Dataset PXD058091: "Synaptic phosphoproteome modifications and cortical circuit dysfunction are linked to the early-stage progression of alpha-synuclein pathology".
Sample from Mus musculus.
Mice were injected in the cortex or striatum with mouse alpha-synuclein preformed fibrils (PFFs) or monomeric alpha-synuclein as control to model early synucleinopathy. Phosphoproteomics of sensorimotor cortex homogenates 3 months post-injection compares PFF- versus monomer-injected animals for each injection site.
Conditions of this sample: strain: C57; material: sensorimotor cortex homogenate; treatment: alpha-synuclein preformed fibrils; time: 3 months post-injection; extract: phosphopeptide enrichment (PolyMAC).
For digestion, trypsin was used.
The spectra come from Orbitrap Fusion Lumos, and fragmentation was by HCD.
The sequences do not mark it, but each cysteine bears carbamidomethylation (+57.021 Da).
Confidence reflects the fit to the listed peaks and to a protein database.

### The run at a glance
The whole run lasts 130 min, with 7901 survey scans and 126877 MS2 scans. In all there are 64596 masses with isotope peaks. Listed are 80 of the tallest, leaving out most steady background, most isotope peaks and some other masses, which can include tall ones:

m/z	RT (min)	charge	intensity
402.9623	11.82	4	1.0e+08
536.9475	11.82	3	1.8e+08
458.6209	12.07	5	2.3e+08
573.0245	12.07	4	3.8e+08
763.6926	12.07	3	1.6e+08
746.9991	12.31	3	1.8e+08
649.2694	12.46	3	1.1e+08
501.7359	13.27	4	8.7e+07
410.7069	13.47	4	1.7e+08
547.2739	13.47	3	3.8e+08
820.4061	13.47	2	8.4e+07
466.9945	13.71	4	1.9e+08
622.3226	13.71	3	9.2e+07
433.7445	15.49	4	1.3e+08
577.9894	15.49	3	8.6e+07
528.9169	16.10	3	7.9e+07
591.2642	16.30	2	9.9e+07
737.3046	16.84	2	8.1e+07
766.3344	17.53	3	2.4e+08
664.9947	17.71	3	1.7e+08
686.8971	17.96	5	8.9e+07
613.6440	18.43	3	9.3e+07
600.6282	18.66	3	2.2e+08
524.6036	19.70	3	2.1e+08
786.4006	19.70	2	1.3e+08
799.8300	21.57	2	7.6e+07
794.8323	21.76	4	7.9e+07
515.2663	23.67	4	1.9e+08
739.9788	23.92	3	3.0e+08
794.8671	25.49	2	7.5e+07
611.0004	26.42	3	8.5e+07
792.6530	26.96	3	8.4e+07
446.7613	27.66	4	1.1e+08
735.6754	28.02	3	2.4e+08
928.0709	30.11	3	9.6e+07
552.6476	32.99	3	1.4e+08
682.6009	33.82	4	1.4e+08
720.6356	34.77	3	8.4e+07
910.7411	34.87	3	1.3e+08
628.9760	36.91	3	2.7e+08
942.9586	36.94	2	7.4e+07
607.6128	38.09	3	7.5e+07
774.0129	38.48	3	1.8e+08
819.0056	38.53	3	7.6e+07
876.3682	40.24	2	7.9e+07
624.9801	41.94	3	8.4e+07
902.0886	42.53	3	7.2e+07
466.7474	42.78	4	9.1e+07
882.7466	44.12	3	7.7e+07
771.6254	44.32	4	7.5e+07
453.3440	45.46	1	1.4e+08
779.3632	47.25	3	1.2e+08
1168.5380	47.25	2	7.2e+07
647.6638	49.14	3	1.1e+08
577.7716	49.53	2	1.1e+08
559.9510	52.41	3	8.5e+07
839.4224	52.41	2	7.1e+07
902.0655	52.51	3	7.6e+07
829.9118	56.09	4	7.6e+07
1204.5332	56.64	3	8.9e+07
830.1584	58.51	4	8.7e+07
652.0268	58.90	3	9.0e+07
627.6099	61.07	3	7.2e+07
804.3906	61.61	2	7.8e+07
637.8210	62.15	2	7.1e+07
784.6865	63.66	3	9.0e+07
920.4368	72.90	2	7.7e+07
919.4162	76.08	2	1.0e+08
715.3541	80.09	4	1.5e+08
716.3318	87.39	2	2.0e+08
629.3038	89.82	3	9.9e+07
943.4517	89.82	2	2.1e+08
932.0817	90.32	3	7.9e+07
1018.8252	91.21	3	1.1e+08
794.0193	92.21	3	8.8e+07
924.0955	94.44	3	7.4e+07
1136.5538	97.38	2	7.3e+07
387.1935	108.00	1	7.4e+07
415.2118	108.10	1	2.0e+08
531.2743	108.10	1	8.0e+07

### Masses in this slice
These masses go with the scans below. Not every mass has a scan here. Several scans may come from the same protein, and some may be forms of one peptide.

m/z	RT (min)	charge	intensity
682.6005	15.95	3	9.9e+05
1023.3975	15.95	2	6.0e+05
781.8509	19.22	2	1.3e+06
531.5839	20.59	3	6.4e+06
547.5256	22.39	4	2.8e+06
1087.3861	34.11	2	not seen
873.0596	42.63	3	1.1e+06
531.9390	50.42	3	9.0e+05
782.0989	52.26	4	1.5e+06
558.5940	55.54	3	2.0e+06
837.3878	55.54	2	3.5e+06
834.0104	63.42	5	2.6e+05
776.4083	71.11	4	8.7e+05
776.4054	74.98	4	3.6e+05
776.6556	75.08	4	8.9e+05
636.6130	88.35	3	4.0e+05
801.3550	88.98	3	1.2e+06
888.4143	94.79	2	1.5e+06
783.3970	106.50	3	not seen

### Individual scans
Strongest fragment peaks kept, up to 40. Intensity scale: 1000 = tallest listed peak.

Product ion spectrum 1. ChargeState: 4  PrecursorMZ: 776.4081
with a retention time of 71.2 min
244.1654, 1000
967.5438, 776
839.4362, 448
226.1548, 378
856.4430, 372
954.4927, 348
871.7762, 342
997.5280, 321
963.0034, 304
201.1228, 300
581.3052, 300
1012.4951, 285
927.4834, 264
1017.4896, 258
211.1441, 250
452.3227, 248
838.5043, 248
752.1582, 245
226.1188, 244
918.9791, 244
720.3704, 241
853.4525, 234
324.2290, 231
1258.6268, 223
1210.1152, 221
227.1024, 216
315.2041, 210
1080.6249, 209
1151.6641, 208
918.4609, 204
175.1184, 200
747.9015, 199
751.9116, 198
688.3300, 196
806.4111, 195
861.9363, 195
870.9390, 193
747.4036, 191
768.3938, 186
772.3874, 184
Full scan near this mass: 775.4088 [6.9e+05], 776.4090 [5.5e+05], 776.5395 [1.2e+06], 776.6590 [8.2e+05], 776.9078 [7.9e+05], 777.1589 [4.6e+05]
Marked peaks: [(244.1654, "y2 +PK"), (315.2041, "y3 +A"), (226.1548, "b2 +KP"), (452.3227, "b4 +LL"), (838.5043, "b8"), (967.5438, "b9 +E"), (1080.6249, "b10 +L"), (1151.6641, "b11 +A"), (870.9390, "y16-H3PO4²⁺"), (927.4834, "y17-H3PO4²⁺"), (963.0034, "y18-H3PO4²⁺"), (751.9116, "precursor-H3PO4⁴⁺"), (324.2290, "internal PLL"), (752.1582, "precursor-H3PO4⁴⁺ iso1")]
Candidate sequences:
1) KPLLLSADELALETRPAEKEDTS(ph)SLAPK: 0.30
2) KPLLLSADELALETRPAEKEDTSS(ph)LAPK: 0.25
3) KPLLLSADELALETRPAEKEDT(ph)SSLAPK: 0.20
4) KPLLLSADELALET(ph)RPAEKEDTSSLAPK: 0.10
The site of the modification is ambiguous.
Source protein: Major facilitator superfamily domain-containing protein 4A (Mfsd4a, Q6PDC8)

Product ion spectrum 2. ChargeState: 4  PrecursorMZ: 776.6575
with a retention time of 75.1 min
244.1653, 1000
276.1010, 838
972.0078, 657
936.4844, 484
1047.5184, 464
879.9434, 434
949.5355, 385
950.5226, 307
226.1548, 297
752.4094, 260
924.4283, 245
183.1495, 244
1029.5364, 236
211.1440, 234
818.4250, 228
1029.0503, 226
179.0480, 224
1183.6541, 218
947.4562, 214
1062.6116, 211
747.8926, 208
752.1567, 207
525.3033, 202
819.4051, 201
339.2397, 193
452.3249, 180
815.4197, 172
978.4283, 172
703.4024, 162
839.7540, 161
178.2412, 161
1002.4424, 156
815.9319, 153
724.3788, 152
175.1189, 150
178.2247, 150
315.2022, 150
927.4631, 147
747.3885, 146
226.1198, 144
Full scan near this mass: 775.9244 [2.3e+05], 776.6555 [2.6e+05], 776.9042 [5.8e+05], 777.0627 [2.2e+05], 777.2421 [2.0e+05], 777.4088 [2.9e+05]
Marked peaks: [(244.1653, "y2 +PK"), (315.2022, "y3 +A"), (703.4024, "y7"), (818.4250, "y8 +D"), (947.4562, "y9 +E"), (815.4197, "y15²⁺"), (879.9434, "y16²⁺ +E"), (936.4844, "y17²⁺ +L"), (972.0078, "y18²⁺ +A"), (226.1548, "b2 +KP"), (339.2397, "b3 +L"), (452.3249, "b4 +L"), (1047.5184, "b9"), (949.5355, "b9-H3PO4"), (1062.6116, "b10-H3PO4"), (183.1495, "internal PL-CO"), (211.1440, "internal PL")]
Candidate sequences:
1) KPLLLS(ph)ADELALETRPAEKEDTSSLAPK with an M+1 precursor: 0.90
Source protein: Major facilitator superfamily domain-containing protein 4A (Mfsd4a, Q6PDC8)

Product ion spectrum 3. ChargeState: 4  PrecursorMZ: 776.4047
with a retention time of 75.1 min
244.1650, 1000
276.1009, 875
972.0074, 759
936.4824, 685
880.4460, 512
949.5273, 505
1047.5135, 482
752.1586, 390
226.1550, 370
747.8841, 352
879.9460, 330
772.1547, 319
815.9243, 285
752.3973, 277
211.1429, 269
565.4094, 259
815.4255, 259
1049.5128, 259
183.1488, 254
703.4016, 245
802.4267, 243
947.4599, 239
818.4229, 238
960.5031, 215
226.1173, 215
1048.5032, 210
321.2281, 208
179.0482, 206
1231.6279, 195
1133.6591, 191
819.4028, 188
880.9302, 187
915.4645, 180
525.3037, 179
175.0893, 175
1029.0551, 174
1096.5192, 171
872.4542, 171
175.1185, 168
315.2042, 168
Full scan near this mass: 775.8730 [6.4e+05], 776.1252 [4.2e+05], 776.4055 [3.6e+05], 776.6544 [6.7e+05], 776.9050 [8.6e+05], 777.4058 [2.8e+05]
Marked peaks: [(244.1650, "y2 +PK"), (315.2042, "y3 +A"), (703.4016, "y7"), (818.4229, "y8 +D"), (947.4599, "y9 +E"), (815.4255, "y15²⁺"), (879.9460, "y16²⁺ +E"), (936.4824, "y17²⁺ +L"), (972.0074, "y18²⁺ +A"), (226.1550, "b2 +KP"), (565.4094, "b5 +LLL"), (1047.5135, "b9"), (1231.6279, "b11 +LA"), (321.2281, "b3-H2O"), (949.5273, "b9-H3PO4"), (1133.6591, "b11-H3PO4"), (772.1547, "precursor-NH3⁴⁺"), (183.1488, "internal PL-CO"), (211.1429, "internal PL"), (815.9243, "y15²⁺ iso1"), (880.4460, "y16²⁺ iso1")]
Candidate sequences:
1) KPLLLS(ph)ADELALETRPAEKEDTSSLAPK: 0.90
Source protein: Major facilitator superfamily domain-containing protein 4A (Mfsd4a, Q6PDC8)

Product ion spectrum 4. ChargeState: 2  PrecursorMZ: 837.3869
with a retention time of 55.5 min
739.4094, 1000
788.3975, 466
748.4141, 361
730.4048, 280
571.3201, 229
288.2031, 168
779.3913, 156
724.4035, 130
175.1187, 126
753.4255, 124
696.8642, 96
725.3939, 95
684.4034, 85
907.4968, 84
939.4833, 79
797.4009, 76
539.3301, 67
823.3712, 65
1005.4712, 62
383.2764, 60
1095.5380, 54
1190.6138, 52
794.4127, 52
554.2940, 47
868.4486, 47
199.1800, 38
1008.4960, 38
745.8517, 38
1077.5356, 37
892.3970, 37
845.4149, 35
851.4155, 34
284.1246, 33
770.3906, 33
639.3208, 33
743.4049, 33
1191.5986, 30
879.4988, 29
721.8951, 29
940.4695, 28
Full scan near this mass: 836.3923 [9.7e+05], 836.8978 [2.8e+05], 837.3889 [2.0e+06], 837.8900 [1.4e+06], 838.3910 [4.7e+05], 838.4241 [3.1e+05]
Marked peaks: [(175.1187, "y1 +R"), (288.2031, "y2 +L"), (571.3201, "y5 +PGE"), (684.4034, "y6 +L"), (383.2764, "b3 +LLR"), (823.3712, "b7"), (554.2940, "y5-NH3"), (753.4255, "y7-H3PO4"), (868.4486, "y8-H3PO4"), (939.4833, "y9-H3PO4"), (539.3301, "b5-H3PO4"), (725.3939, "b7-H3PO4"), (892.3970, "b8-H3PO4"), (1005.4712, "b9-H3PO4"), (199.1800, "a2"), (788.3975, "precursor-H3PO4²⁺"), (284.1246, "internal PGE")]
Candidate sequences:
1) LLRSS(ph)ADS(ph)LPGELR: 0.55
2) LLRS(ph)SADS(ph)LPGELR: 0.40
The site of the modification is ambiguous.
Source protein: a variant or close relative of Nuclear receptor coactivator 5 (Ncoa5, Q91W39)

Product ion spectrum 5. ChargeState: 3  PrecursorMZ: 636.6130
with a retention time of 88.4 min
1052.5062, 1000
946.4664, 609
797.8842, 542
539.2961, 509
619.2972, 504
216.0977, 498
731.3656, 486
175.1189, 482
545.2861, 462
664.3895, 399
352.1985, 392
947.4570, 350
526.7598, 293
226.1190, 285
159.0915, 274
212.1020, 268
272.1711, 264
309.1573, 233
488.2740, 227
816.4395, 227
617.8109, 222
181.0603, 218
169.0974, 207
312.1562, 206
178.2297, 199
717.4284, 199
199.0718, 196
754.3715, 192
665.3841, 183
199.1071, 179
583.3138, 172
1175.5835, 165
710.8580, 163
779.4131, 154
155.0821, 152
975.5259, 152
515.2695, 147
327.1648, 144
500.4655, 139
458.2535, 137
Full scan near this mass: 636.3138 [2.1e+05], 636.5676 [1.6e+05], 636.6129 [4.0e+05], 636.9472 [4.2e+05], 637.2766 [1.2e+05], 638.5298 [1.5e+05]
Marked peaks: [(175.1189, "y1 +R"), (458.2535, "y3 +PW"), (545.2861, "y4 +S"), (731.3656, "y5 +W"), (1052.5062, "y8 +PSH"), (526.7598, "y8²⁺"), (216.0977, "b2 +SQ"), (617.8109, "y10-H3PO4²⁺"), (710.8580, "y11-H3PO4²⁺"), (754.3715, "y12-H3PO4²⁺"), (797.8842, "y13-H3PO4²⁺"), (199.0718, "b2-NH3"), (159.0915, "imm. W")]
Candidate sequences:
1) SQSSWS(ph)LPSHWSPWR: 0.98
Source protein: ubiquitinyl hydrolase 1 (Usp31, E9Q6Y8)

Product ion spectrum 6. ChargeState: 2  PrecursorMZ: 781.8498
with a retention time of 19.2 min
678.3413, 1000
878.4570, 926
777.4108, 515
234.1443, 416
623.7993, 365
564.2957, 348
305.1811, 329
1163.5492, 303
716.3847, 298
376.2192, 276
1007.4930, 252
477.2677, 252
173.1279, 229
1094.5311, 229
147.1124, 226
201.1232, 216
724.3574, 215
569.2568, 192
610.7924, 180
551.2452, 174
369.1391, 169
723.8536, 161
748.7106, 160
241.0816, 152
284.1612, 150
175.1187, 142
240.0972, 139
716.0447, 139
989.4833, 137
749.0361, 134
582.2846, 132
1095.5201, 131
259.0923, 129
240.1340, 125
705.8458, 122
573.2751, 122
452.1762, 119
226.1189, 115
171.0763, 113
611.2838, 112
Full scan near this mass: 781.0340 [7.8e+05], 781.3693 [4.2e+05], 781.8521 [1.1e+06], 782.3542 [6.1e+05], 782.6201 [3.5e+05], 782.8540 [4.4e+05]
Marked peaks: [(147.1124, "y1 +K"), (234.1443, "y2 +S"), (305.1811, "y3 +A"), (376.2192, "y4 +A"), (477.2677, "y5 +T"), (564.2957, "y6 +S"), (678.3413, "y7 +N"), (777.4108, "y8 +V"), (878.4570, "y9 +T"), (1007.4930, "y10 +E"), (1094.5311, "y11 +S"), (201.1232, "b2 +LS"), (989.4833, "y10-H2O"), (1163.5492, "y12-H3PO4"), (582.2846, "y12-H3PO4²⁺"), (284.1612, "b3-H2O"), (173.1279, "a2")]
Candidate sequences:
1) LSTS(ph)SETVNSTAASK: 0.80
2) LST(ph)SSETVNSTAASK: 0.10
The site of the modification is ambiguous.
Source protein: Neuronal tyrosine-phosphorylated phosphoinositide-3-kinase adapter 2 (Nyap2, Q8BM65)

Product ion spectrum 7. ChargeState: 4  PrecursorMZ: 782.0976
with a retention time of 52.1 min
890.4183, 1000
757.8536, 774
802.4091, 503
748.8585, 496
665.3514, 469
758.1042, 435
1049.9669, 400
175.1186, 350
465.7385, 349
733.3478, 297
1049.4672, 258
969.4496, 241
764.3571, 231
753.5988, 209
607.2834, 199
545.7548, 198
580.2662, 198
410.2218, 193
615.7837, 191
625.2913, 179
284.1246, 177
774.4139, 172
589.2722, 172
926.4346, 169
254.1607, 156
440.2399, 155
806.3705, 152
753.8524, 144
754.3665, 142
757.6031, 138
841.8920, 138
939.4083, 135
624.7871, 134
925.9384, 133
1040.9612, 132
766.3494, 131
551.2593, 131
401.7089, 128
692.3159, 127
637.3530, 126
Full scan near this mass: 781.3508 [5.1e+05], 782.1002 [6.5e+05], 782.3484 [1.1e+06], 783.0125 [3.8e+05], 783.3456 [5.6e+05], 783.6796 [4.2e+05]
Marked peaks: [(175.1186, "y1 +R"), (939.4083, "y16²⁺"), (254.1607, "b2 +RP"), (440.2399, "b3 +W"), (665.3514, "b5 +PQ"), (802.4091, "b6 +H"), (401.7089, "b6²⁺"), (465.7385, "b7²⁺ +Q"), (545.7548, "b8²⁺ +C"), (589.2722, "b9²⁺ +S"), (624.7871, "b10²⁺ +A"), (766.3494, "b13²⁺ +PAD"), (607.2834, "y5-H3PO4"), (692.3159, "y12-H3PO4²⁺"), (748.8585, "y13-H3PO4²⁺"), (806.3705, "y14-H3PO4²⁺"), (841.8920, "y15-H3PO4²⁺"), (890.4183, "y16-H3PO4²⁺"), (925.9384, "y17-H3PO4²⁺"), (969.4496, "y18-H3PO4²⁺"), (1049.4672, "y19-H3PO4²⁺"), (580.2662, "b9-H2O²⁺"), (615.7837, "b10-H2O²⁺"), (637.3530, "a5"), (774.4139, "a6"), (757.6031, "precursor-H3PO4⁴⁺"), (284.1246, "internal PAD"), (625.2913, "b10²⁺ iso1"), (926.4346, "y17-H3PO4²⁺ iso1"), (1049.9669, "y19-H3PO4²⁺ iso1")]
Candidate sequences:
1) RPWPQHQCSAPADLGYEGRVDS(ph)FTDR: 0.65
2) RPWPQHQCSAPADLGYEGRVDSFT(ph)DR: 0.35
The site of the modification is ambiguous.
Source protein: Protein phosphatase 1E (Ppm1e, Q80TL0)

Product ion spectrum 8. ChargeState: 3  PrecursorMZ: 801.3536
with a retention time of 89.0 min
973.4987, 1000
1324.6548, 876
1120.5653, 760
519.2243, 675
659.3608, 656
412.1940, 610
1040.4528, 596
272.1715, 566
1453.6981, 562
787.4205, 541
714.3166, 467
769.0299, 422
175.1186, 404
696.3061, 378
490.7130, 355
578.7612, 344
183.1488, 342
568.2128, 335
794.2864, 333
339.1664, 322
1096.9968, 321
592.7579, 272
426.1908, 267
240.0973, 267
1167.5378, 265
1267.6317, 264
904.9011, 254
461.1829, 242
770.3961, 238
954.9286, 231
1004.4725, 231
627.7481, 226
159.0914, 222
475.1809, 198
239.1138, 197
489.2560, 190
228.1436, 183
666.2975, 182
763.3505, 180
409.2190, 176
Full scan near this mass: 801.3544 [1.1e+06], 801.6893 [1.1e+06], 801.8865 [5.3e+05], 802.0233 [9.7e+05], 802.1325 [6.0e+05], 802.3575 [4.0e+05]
Marked peaks: [(175.1186, "y1 +R"), (489.2560, "y3 +WQ"), (659.3608, "y5 +GL"), (787.4205, "y6 +Q"), (973.4987, "y7 +W"), (1120.5653, "y8 +F"), (1267.6317, "y9 +F"), (1324.6548, "y10 +G"), (1453.6981, "y11 +E"), (228.1436, "b2 +RA"), (475.1809, "b8²⁺"), (568.2128, "b10²⁺ +EG"), (770.3961, "y6-NH3"), (412.1940, "b4-H3PO4"), (714.3166, "b7-H3PO4"), (794.2864, "b7-H2O"), (426.1908, "b8-H3PO4²⁺"), (490.7130, "b9-H3PO4²⁺"), (519.2243, "b10-H3PO4²⁺"), (592.7579, "b11-H3PO4²⁺"), (239.1138, "internal TH"), (159.0914, "imm. W")]
Candidate sequences:
1) RAS(ph)DSNTHEGFFWQGLWQR: 0.90
2) RASDS(ph)NTHEGFFWQGLWQR: 0.10
The site of the modification is ambiguous.
Source protein: F-box only protein 6 (Fbxo6, Q9QZN4)

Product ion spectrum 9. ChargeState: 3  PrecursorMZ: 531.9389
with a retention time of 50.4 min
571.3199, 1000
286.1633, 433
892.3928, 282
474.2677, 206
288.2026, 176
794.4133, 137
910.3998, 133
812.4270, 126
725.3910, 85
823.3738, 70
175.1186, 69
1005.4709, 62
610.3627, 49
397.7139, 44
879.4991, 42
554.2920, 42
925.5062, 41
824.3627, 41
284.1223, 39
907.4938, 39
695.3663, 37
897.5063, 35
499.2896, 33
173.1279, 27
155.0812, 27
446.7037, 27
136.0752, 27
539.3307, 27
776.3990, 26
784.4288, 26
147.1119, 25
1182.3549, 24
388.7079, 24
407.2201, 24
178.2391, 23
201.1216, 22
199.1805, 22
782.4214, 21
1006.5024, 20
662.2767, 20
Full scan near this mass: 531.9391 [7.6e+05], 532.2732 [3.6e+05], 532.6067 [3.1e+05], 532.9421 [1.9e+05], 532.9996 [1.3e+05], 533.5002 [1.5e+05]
Marked peaks: [(175.1186, "y1 +R"), (288.2026, "y2 +L"), (474.2677, "y4 +GE"), (571.3199, "y5 +P"), (286.1633, "y5²⁺"), (823.3738, "b7"), (910.3998, "b8 +S"), (554.2920, "y5-NH3"), (539.3307, "b5-H3PO4"), (610.3627, "b6-H3PO4"), (725.3910, "b7-H3PO4"), (812.4270, "b8-H3PO4"), (892.3928, "b8-H2O"), (446.7037, "b8-H2O²⁺"), (925.5062, "b9-H3PO4"), (1005.4709, "b9-H2O"), (199.1805, "a2"), (155.0812, "internal PG"), (173.1279, "internal SL-CO"), (201.1216, "internal SL"), (284.1223, "internal PGE")]
Candidate sequences:
1) LLRSS(ph)ADSLPGELR: 0.55
2) LLRS(ph)SADSLPGELR: 0.45
The site of the modification is ambiguous.
Source protein: a variant or close relative of Nuclear receptor coactivator 5 (Ncoa5, Q91W39)

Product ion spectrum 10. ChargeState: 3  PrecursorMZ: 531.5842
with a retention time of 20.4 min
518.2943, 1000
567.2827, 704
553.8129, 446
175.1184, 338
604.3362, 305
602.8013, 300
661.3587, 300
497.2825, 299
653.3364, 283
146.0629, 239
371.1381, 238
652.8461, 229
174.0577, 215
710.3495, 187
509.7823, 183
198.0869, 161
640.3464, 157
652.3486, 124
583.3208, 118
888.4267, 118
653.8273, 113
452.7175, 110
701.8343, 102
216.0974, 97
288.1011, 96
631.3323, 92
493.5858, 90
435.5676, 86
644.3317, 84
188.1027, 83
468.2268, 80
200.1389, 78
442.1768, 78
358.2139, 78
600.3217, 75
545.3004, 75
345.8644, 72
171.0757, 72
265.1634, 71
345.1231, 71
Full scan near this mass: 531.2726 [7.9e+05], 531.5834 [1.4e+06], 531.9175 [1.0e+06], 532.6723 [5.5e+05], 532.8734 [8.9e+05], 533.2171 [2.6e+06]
Marked peaks: [(175.1184, "y1 +R"), (265.1634, "y4²⁺ +PTR"), (567.2827, "y9²⁺"), (602.8013, "y10²⁺ +A"), (710.3495, "y12²⁺ +NT"), (174.0577, "b1 +(ac)-M"), (288.1011, "b2 +N"), (518.2943, "y9-H3PO4²⁺"), (553.8129, "y10-H3PO4²⁺"), (604.3362, "y11-H3PO4²⁺"), (661.3587, "y12-H3PO4²⁺"), (701.8343, "y12-NH3²⁺"), (371.1381, "b3-H2O"), (442.1768, "b4-H2O"), (146.0629, "a1"), (188.1027, "internal NT-CO"), (198.0869, "internal NT-H2O"), (216.0974, "internal NT")]
Candidate sequences:
1) (ac)-MNTAPSRPS(ph)PTRR: 0.90
2) (ac)-MNTAPS(ph)RPSPTRR: 0.05
The site of the modification is ambiguous.
Source protein: Nuclear receptor coactivator 5 (Ncoa5, Q91W39)

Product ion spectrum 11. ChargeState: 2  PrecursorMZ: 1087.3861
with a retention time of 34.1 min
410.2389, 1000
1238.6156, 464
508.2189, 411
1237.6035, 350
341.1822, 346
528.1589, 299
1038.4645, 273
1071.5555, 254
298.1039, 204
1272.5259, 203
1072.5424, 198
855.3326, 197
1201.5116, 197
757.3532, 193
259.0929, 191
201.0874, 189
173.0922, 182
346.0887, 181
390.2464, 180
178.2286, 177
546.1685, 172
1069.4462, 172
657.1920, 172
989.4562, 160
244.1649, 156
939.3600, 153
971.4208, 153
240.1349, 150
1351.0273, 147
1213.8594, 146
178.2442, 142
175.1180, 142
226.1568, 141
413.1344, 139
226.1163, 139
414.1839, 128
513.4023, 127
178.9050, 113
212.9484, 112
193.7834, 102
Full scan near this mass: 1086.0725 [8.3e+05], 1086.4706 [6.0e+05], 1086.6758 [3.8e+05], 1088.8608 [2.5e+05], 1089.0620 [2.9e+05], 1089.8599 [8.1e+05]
Marked peaks: [(244.1649, "y2 +PK"), (508.2189, "y4 +PS(ph)"), (855.3326, "y7 +SEM"), (201.0874, "b2 +EA"), (546.1685, "b5 +DDD"), (226.1568, "y2-H2O"), (410.2389, "y4-H3PO4"), (757.3532, "y7-H3PO4"), (1201.5116, "y11-H3PO4"), (298.1039, "b3-H2O"), (413.1344, "b4-H2O"), (528.1589, "b5-H2O"), (173.0922, "a2"), (259.0929, "internal EE"), (346.0887, "internal DDD")]
Candidate sequences:
1) EADDDEEADDDVSEMPS(ph)PK: 0.90
Source protein: DNA (cytosine-5)-methyltransferase 1 (Dnmt1, P13864)

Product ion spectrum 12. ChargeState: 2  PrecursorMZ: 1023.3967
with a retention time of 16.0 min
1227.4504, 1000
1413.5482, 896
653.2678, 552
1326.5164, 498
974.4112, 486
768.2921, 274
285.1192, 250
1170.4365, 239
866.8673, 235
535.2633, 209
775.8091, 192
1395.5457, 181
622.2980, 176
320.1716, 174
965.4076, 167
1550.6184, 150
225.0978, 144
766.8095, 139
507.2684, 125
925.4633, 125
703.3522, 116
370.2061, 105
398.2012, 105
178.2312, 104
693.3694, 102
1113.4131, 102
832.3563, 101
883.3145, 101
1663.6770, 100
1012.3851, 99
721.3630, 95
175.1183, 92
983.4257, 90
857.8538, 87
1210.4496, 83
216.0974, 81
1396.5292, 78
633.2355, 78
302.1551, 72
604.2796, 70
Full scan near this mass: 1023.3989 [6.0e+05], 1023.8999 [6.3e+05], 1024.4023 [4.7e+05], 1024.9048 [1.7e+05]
Marked peaks: [(175.1183, "y1 +R"), (653.2678, "y6"), (768.2921, "y7 +D"), (883.3145, "y8 +D"), (1113.4131, "y10 +TE"), (1170.4365, "y11 +G"), (1227.4504, "y12 +G"), (1326.5164, "y13 +V"), (1413.5482, "y14 +S"), (1550.6184, "y15 +H"), (775.8091, "y15²⁺"), (1663.6770, "y16 +L"), (832.3563, "y16²⁺"), (216.0974, "b2 +SQ"), (633.2355, "b5 +S(ph)LH"), (1210.4496, "y12-NH3"), (1395.5457, "y14-H2O"), (1396.5292, "y14-NH3"), (766.8095, "y15-H2O²⁺"), (866.8673, "y17-H3PO4²⁺"), (285.1192, "b3-H3PO4"), (398.2012, "b4-H3PO4"), (535.2633, "b5-H3PO4"), (622.2980, "b6-H3PO4"), (721.3630, "b7-H3PO4"), (974.4112, "precursor-H3PO4²⁺"), (225.0978, "internal HS")]
Candidate sequences:
1) SQS(ph)LHSVGGTEDDSSCGSR: 0.95
Source protein: Neuronal tyrosine-phosphorylated phosphoinositide-3-kinase adapter 2 (Nyap2, Q8BM65)

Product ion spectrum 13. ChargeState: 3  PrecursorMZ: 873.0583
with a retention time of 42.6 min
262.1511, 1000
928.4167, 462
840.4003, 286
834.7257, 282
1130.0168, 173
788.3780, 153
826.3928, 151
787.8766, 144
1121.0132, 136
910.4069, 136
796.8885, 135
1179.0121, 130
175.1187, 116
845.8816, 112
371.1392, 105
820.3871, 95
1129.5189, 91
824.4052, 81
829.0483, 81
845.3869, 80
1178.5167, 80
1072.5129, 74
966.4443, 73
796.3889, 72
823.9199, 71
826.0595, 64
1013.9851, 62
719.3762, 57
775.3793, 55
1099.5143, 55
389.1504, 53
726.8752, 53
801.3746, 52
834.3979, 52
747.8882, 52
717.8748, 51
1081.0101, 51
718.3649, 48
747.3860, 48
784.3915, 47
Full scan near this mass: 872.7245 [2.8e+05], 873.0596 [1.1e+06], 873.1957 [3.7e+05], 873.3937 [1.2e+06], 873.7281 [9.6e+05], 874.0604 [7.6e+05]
Marked peaks: [(175.1187, "y1 +R"), (262.1511, "y2 +S"), (928.4167, "y8"), (389.1504, "b3 +(ac)-MNT"), (787.8766, "b13²⁺"), (845.3869, "b14²⁺ +D"), (1121.0132, "b19²⁺"), (1178.5167, "b20²⁺ +D"), (910.4069, "y8-H2O"), (371.1392, "b3-H2O"), (966.4443, "b9-H3PO4"), (796.3889, "b14-H3PO4²⁺"), (1129.5189, "b20-H3PO4²⁺"), (840.4003, "precursor-H3PO4³⁺"), (788.3780, "b13²⁺ iso1"), (796.8885, "b14-H3PO4²⁺ iso1"), (845.8816, "b14²⁺ iso1"), (1130.0168, "b20-H3PO4²⁺ iso1"), (1179.0121, "b20²⁺ iso1")]
Candidate sequences:
1) (ac)-MNTAPSRPS(ph)PTRRDPYSFGDSR: 0.65
2) (ac)-MNTAPS(ph)RPSPTRRDPYSFGDSR: 0.15
3) (ac)-MNTAPSRPSPT(ph)RRDPYSFGDSR: 0.05
The site of the modification is ambiguous.
Source protein: Nuclear receptor coactivator 5 (Ncoa5, Q91W39)

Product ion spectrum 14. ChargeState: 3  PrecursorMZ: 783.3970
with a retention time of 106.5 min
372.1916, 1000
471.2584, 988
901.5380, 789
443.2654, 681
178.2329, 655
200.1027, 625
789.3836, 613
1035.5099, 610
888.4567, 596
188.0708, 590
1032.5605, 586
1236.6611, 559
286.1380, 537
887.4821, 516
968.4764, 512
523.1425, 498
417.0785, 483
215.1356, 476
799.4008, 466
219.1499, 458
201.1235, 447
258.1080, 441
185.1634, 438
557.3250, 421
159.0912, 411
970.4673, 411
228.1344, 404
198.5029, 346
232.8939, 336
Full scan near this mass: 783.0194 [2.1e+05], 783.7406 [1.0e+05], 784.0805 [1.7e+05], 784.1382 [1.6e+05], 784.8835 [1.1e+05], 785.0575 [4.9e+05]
Marked peaks: [(789.3836, "y6"), (888.4567, "y7 +V"), (1035.5099, "y8 +F"), (799.4008, "b8"), (968.4764, "b10-NH3"), (159.0912, "imm. W")]
Candidate sequences:
1) GAQVVACLSVNDVFVIEEWGR: 0.60
Source protein: Peroxiredoxin-5, mitochondrial (Prdx5, P99029), if the peptide is right

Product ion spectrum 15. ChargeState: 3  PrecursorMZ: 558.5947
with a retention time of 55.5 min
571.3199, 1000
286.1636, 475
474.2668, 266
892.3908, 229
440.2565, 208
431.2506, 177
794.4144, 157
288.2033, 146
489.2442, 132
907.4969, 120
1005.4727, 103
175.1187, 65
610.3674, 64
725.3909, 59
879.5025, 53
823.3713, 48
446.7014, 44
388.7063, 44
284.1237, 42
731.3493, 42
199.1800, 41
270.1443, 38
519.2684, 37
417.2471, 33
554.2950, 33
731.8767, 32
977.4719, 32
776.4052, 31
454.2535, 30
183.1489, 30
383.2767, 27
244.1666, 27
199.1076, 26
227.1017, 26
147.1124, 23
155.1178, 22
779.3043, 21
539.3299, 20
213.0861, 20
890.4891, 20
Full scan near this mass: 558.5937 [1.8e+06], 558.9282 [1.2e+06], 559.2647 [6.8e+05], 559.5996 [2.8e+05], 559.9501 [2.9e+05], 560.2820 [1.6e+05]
Marked peaks: [(175.1187, "y1 +R"), (288.2033, "y2 +L"), (417.2471, "y3 +E"), (474.2668, "y4 +G"), (571.3199, "y5 +P"), (286.1636, "y5²⁺"), (383.2767, "b3 +LLR"), (823.3713, "b7"), (554.2950, "y5-NH3"), (539.3299, "b5-H3PO4"), (610.3674, "b6-H3PO4"), (725.3909, "b7-H3PO4"), (892.3908, "b8-H3PO4"), (446.7014, "b8-H3PO4²⁺"), (1005.4727, "b9-H3PO4"), (199.1800, "a2"), (284.1237, "internal PGE")]
Candidate sequences:
1) LLRSS(ph)ADS(ph)LPGELR: 0.50
2) LLRS(ph)SADS(ph)LPGELR: 0.45
The site of the modification is ambiguous.
Source protein: a variant or close relative of Nuclear receptor coactivator 5 (Ncoa5, Q91W39)

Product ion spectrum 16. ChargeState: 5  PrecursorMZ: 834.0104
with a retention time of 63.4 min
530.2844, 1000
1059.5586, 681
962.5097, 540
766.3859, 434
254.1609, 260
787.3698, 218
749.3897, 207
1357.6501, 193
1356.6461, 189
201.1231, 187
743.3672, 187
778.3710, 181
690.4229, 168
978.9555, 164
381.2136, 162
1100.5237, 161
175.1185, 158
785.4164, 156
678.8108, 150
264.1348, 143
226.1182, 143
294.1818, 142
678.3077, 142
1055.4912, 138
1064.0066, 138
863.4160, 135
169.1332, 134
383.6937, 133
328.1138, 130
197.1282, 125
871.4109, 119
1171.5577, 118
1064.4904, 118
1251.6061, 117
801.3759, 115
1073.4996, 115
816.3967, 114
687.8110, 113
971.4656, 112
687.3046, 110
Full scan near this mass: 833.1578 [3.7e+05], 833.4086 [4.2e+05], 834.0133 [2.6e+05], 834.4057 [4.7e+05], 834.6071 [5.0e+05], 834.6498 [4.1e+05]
Marked peaks: [(175.1185, "y1 +R"), (766.3859, "y6"), (383.6937, "y6²⁺"), (962.5097, "y8 +PV"), (1059.5586, "y9 +P"), (530.2844, "y9²⁺"), (254.1609, "b2 +RP"), (743.3672, "b6"), (687.3046, "b13²⁺"), (787.3698, "b15²⁺ +LS"), (871.4109, "b17²⁺ +PA"), (978.9555, "b19²⁺ +SQ"), (678.3077, "b13-H2O²⁺"), (778.3710, "b15-H2O²⁺"), (1064.0066, "b21-H3PO4²⁺"), (169.1332, "internal VP-CO"), (197.1282, "internal VP"), (201.1231, "internal SL"), (226.1182, "internal QP"), (294.1818, "internal VPP"), (678.8108, "b13-H2O²⁺ iso1"), (687.8110, "b13²⁺ iso1")]
Candidate sequences:
1) RPHHSQPASACGSLSPASQTS(ph)PPSPPPPLVPPVPEDLHR with an M+1 precursor: 0.45
2) RPHHSQPASACGSLSPASQTSPPS(ph)PPPPLVPPVPEDLHR with an M+1 precursor: 0.30
3) RPHHSQPASACGSLSPASQT(ph)SPPSPPPPLVPPVPEDLHR with an M+1 precursor: 0.10
The site of the modification is ambiguous.
Source protein: Sorbin and SH3 domain containing 1 (Sorbs1, A0A5F8MPJ2)

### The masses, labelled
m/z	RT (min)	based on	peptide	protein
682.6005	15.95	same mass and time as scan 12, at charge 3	SQS(ph)LHSVGGTEDDSSCGSR	Nyap2
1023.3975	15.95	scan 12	SQS(ph)LHSVGGTEDDSSCGSR	Nyap2
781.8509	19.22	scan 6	LSTS(ph)SETVNSTAASK (site uncertain)	Nyap2
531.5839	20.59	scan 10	(ac)-MNTAPSRPS(ph)PTRR (site uncertain)	Ncoa5
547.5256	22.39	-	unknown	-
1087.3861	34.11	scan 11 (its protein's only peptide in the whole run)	EADDDEEADDDVSEMPS(ph)PK	Dnmt1 (rests on one peptide)
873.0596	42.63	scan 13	(ac)-MNTAPSRPS(ph)PTRRDPYSFGDSR (site uncertain)	Ncoa5
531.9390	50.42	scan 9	LLRSS(ph)ADSLPGELR (site uncertain)	a variant or close relative of Ncoa5
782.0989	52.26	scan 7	RPWPQHQCSAPADLGYEGRVDS(ph)FTDR (site uncertain)	Ppm1e
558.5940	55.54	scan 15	LLRSS(ph)ADS(ph)LPGELR (site uncertain)	a variant or close relative of Ncoa5
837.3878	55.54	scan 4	LLRSS(ph)ADS(ph)LPGELR (site uncertain)	a variant or close relative of Ncoa5
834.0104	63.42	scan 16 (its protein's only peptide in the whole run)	RPHHSQPASACGSLSPASQTS(ph)PPSPPPPLVPPVPEDLHR with an M+1 precursor (site uncertain)	Sorbs1 (rests on one peptide)
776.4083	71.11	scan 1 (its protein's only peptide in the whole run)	KPLLLSADELALETRPAEKEDTS(ph)SLAPK (site uncertain)	Mfsd4a (rests on one peptide)
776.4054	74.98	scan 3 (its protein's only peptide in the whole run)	KPLLLS(ph)ADELALETRPAEKEDTSSLAPK	Mfsd4a (rests on one peptide)
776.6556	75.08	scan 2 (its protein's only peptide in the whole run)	KPLLLS(ph)ADELALETRPAEKEDTSSLAPK with an M+1 precursor	Mfsd4a (rests on one peptide)
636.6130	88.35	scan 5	SQSSWS(ph)LPSHWSPWR	Usp31
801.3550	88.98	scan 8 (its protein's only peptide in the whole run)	RAS(ph)DSNTHEGFFWQGLWQR (site uncertain)	Fbxo6 (rests on one peptide)
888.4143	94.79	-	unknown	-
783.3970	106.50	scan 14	GAQVVACLSVNDVFVIEEWGR (uncertain)	Prdx5, if the peptide is right

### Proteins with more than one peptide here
- Scans 4, 9, 10, 13 and 15: 3 peptides of Nuclear receptor coactivator 5 (Ncoa5, Q91W39) or of its close relatives.
- Scans 6 and 12: 2 peptides of Neuronal tyrosine-phosphorylated phosphoinositide-3-kinase adapter 2 (Nyap2, Q8BM65). These scans cover residues 118-136 and 151-165 of its 682 residues.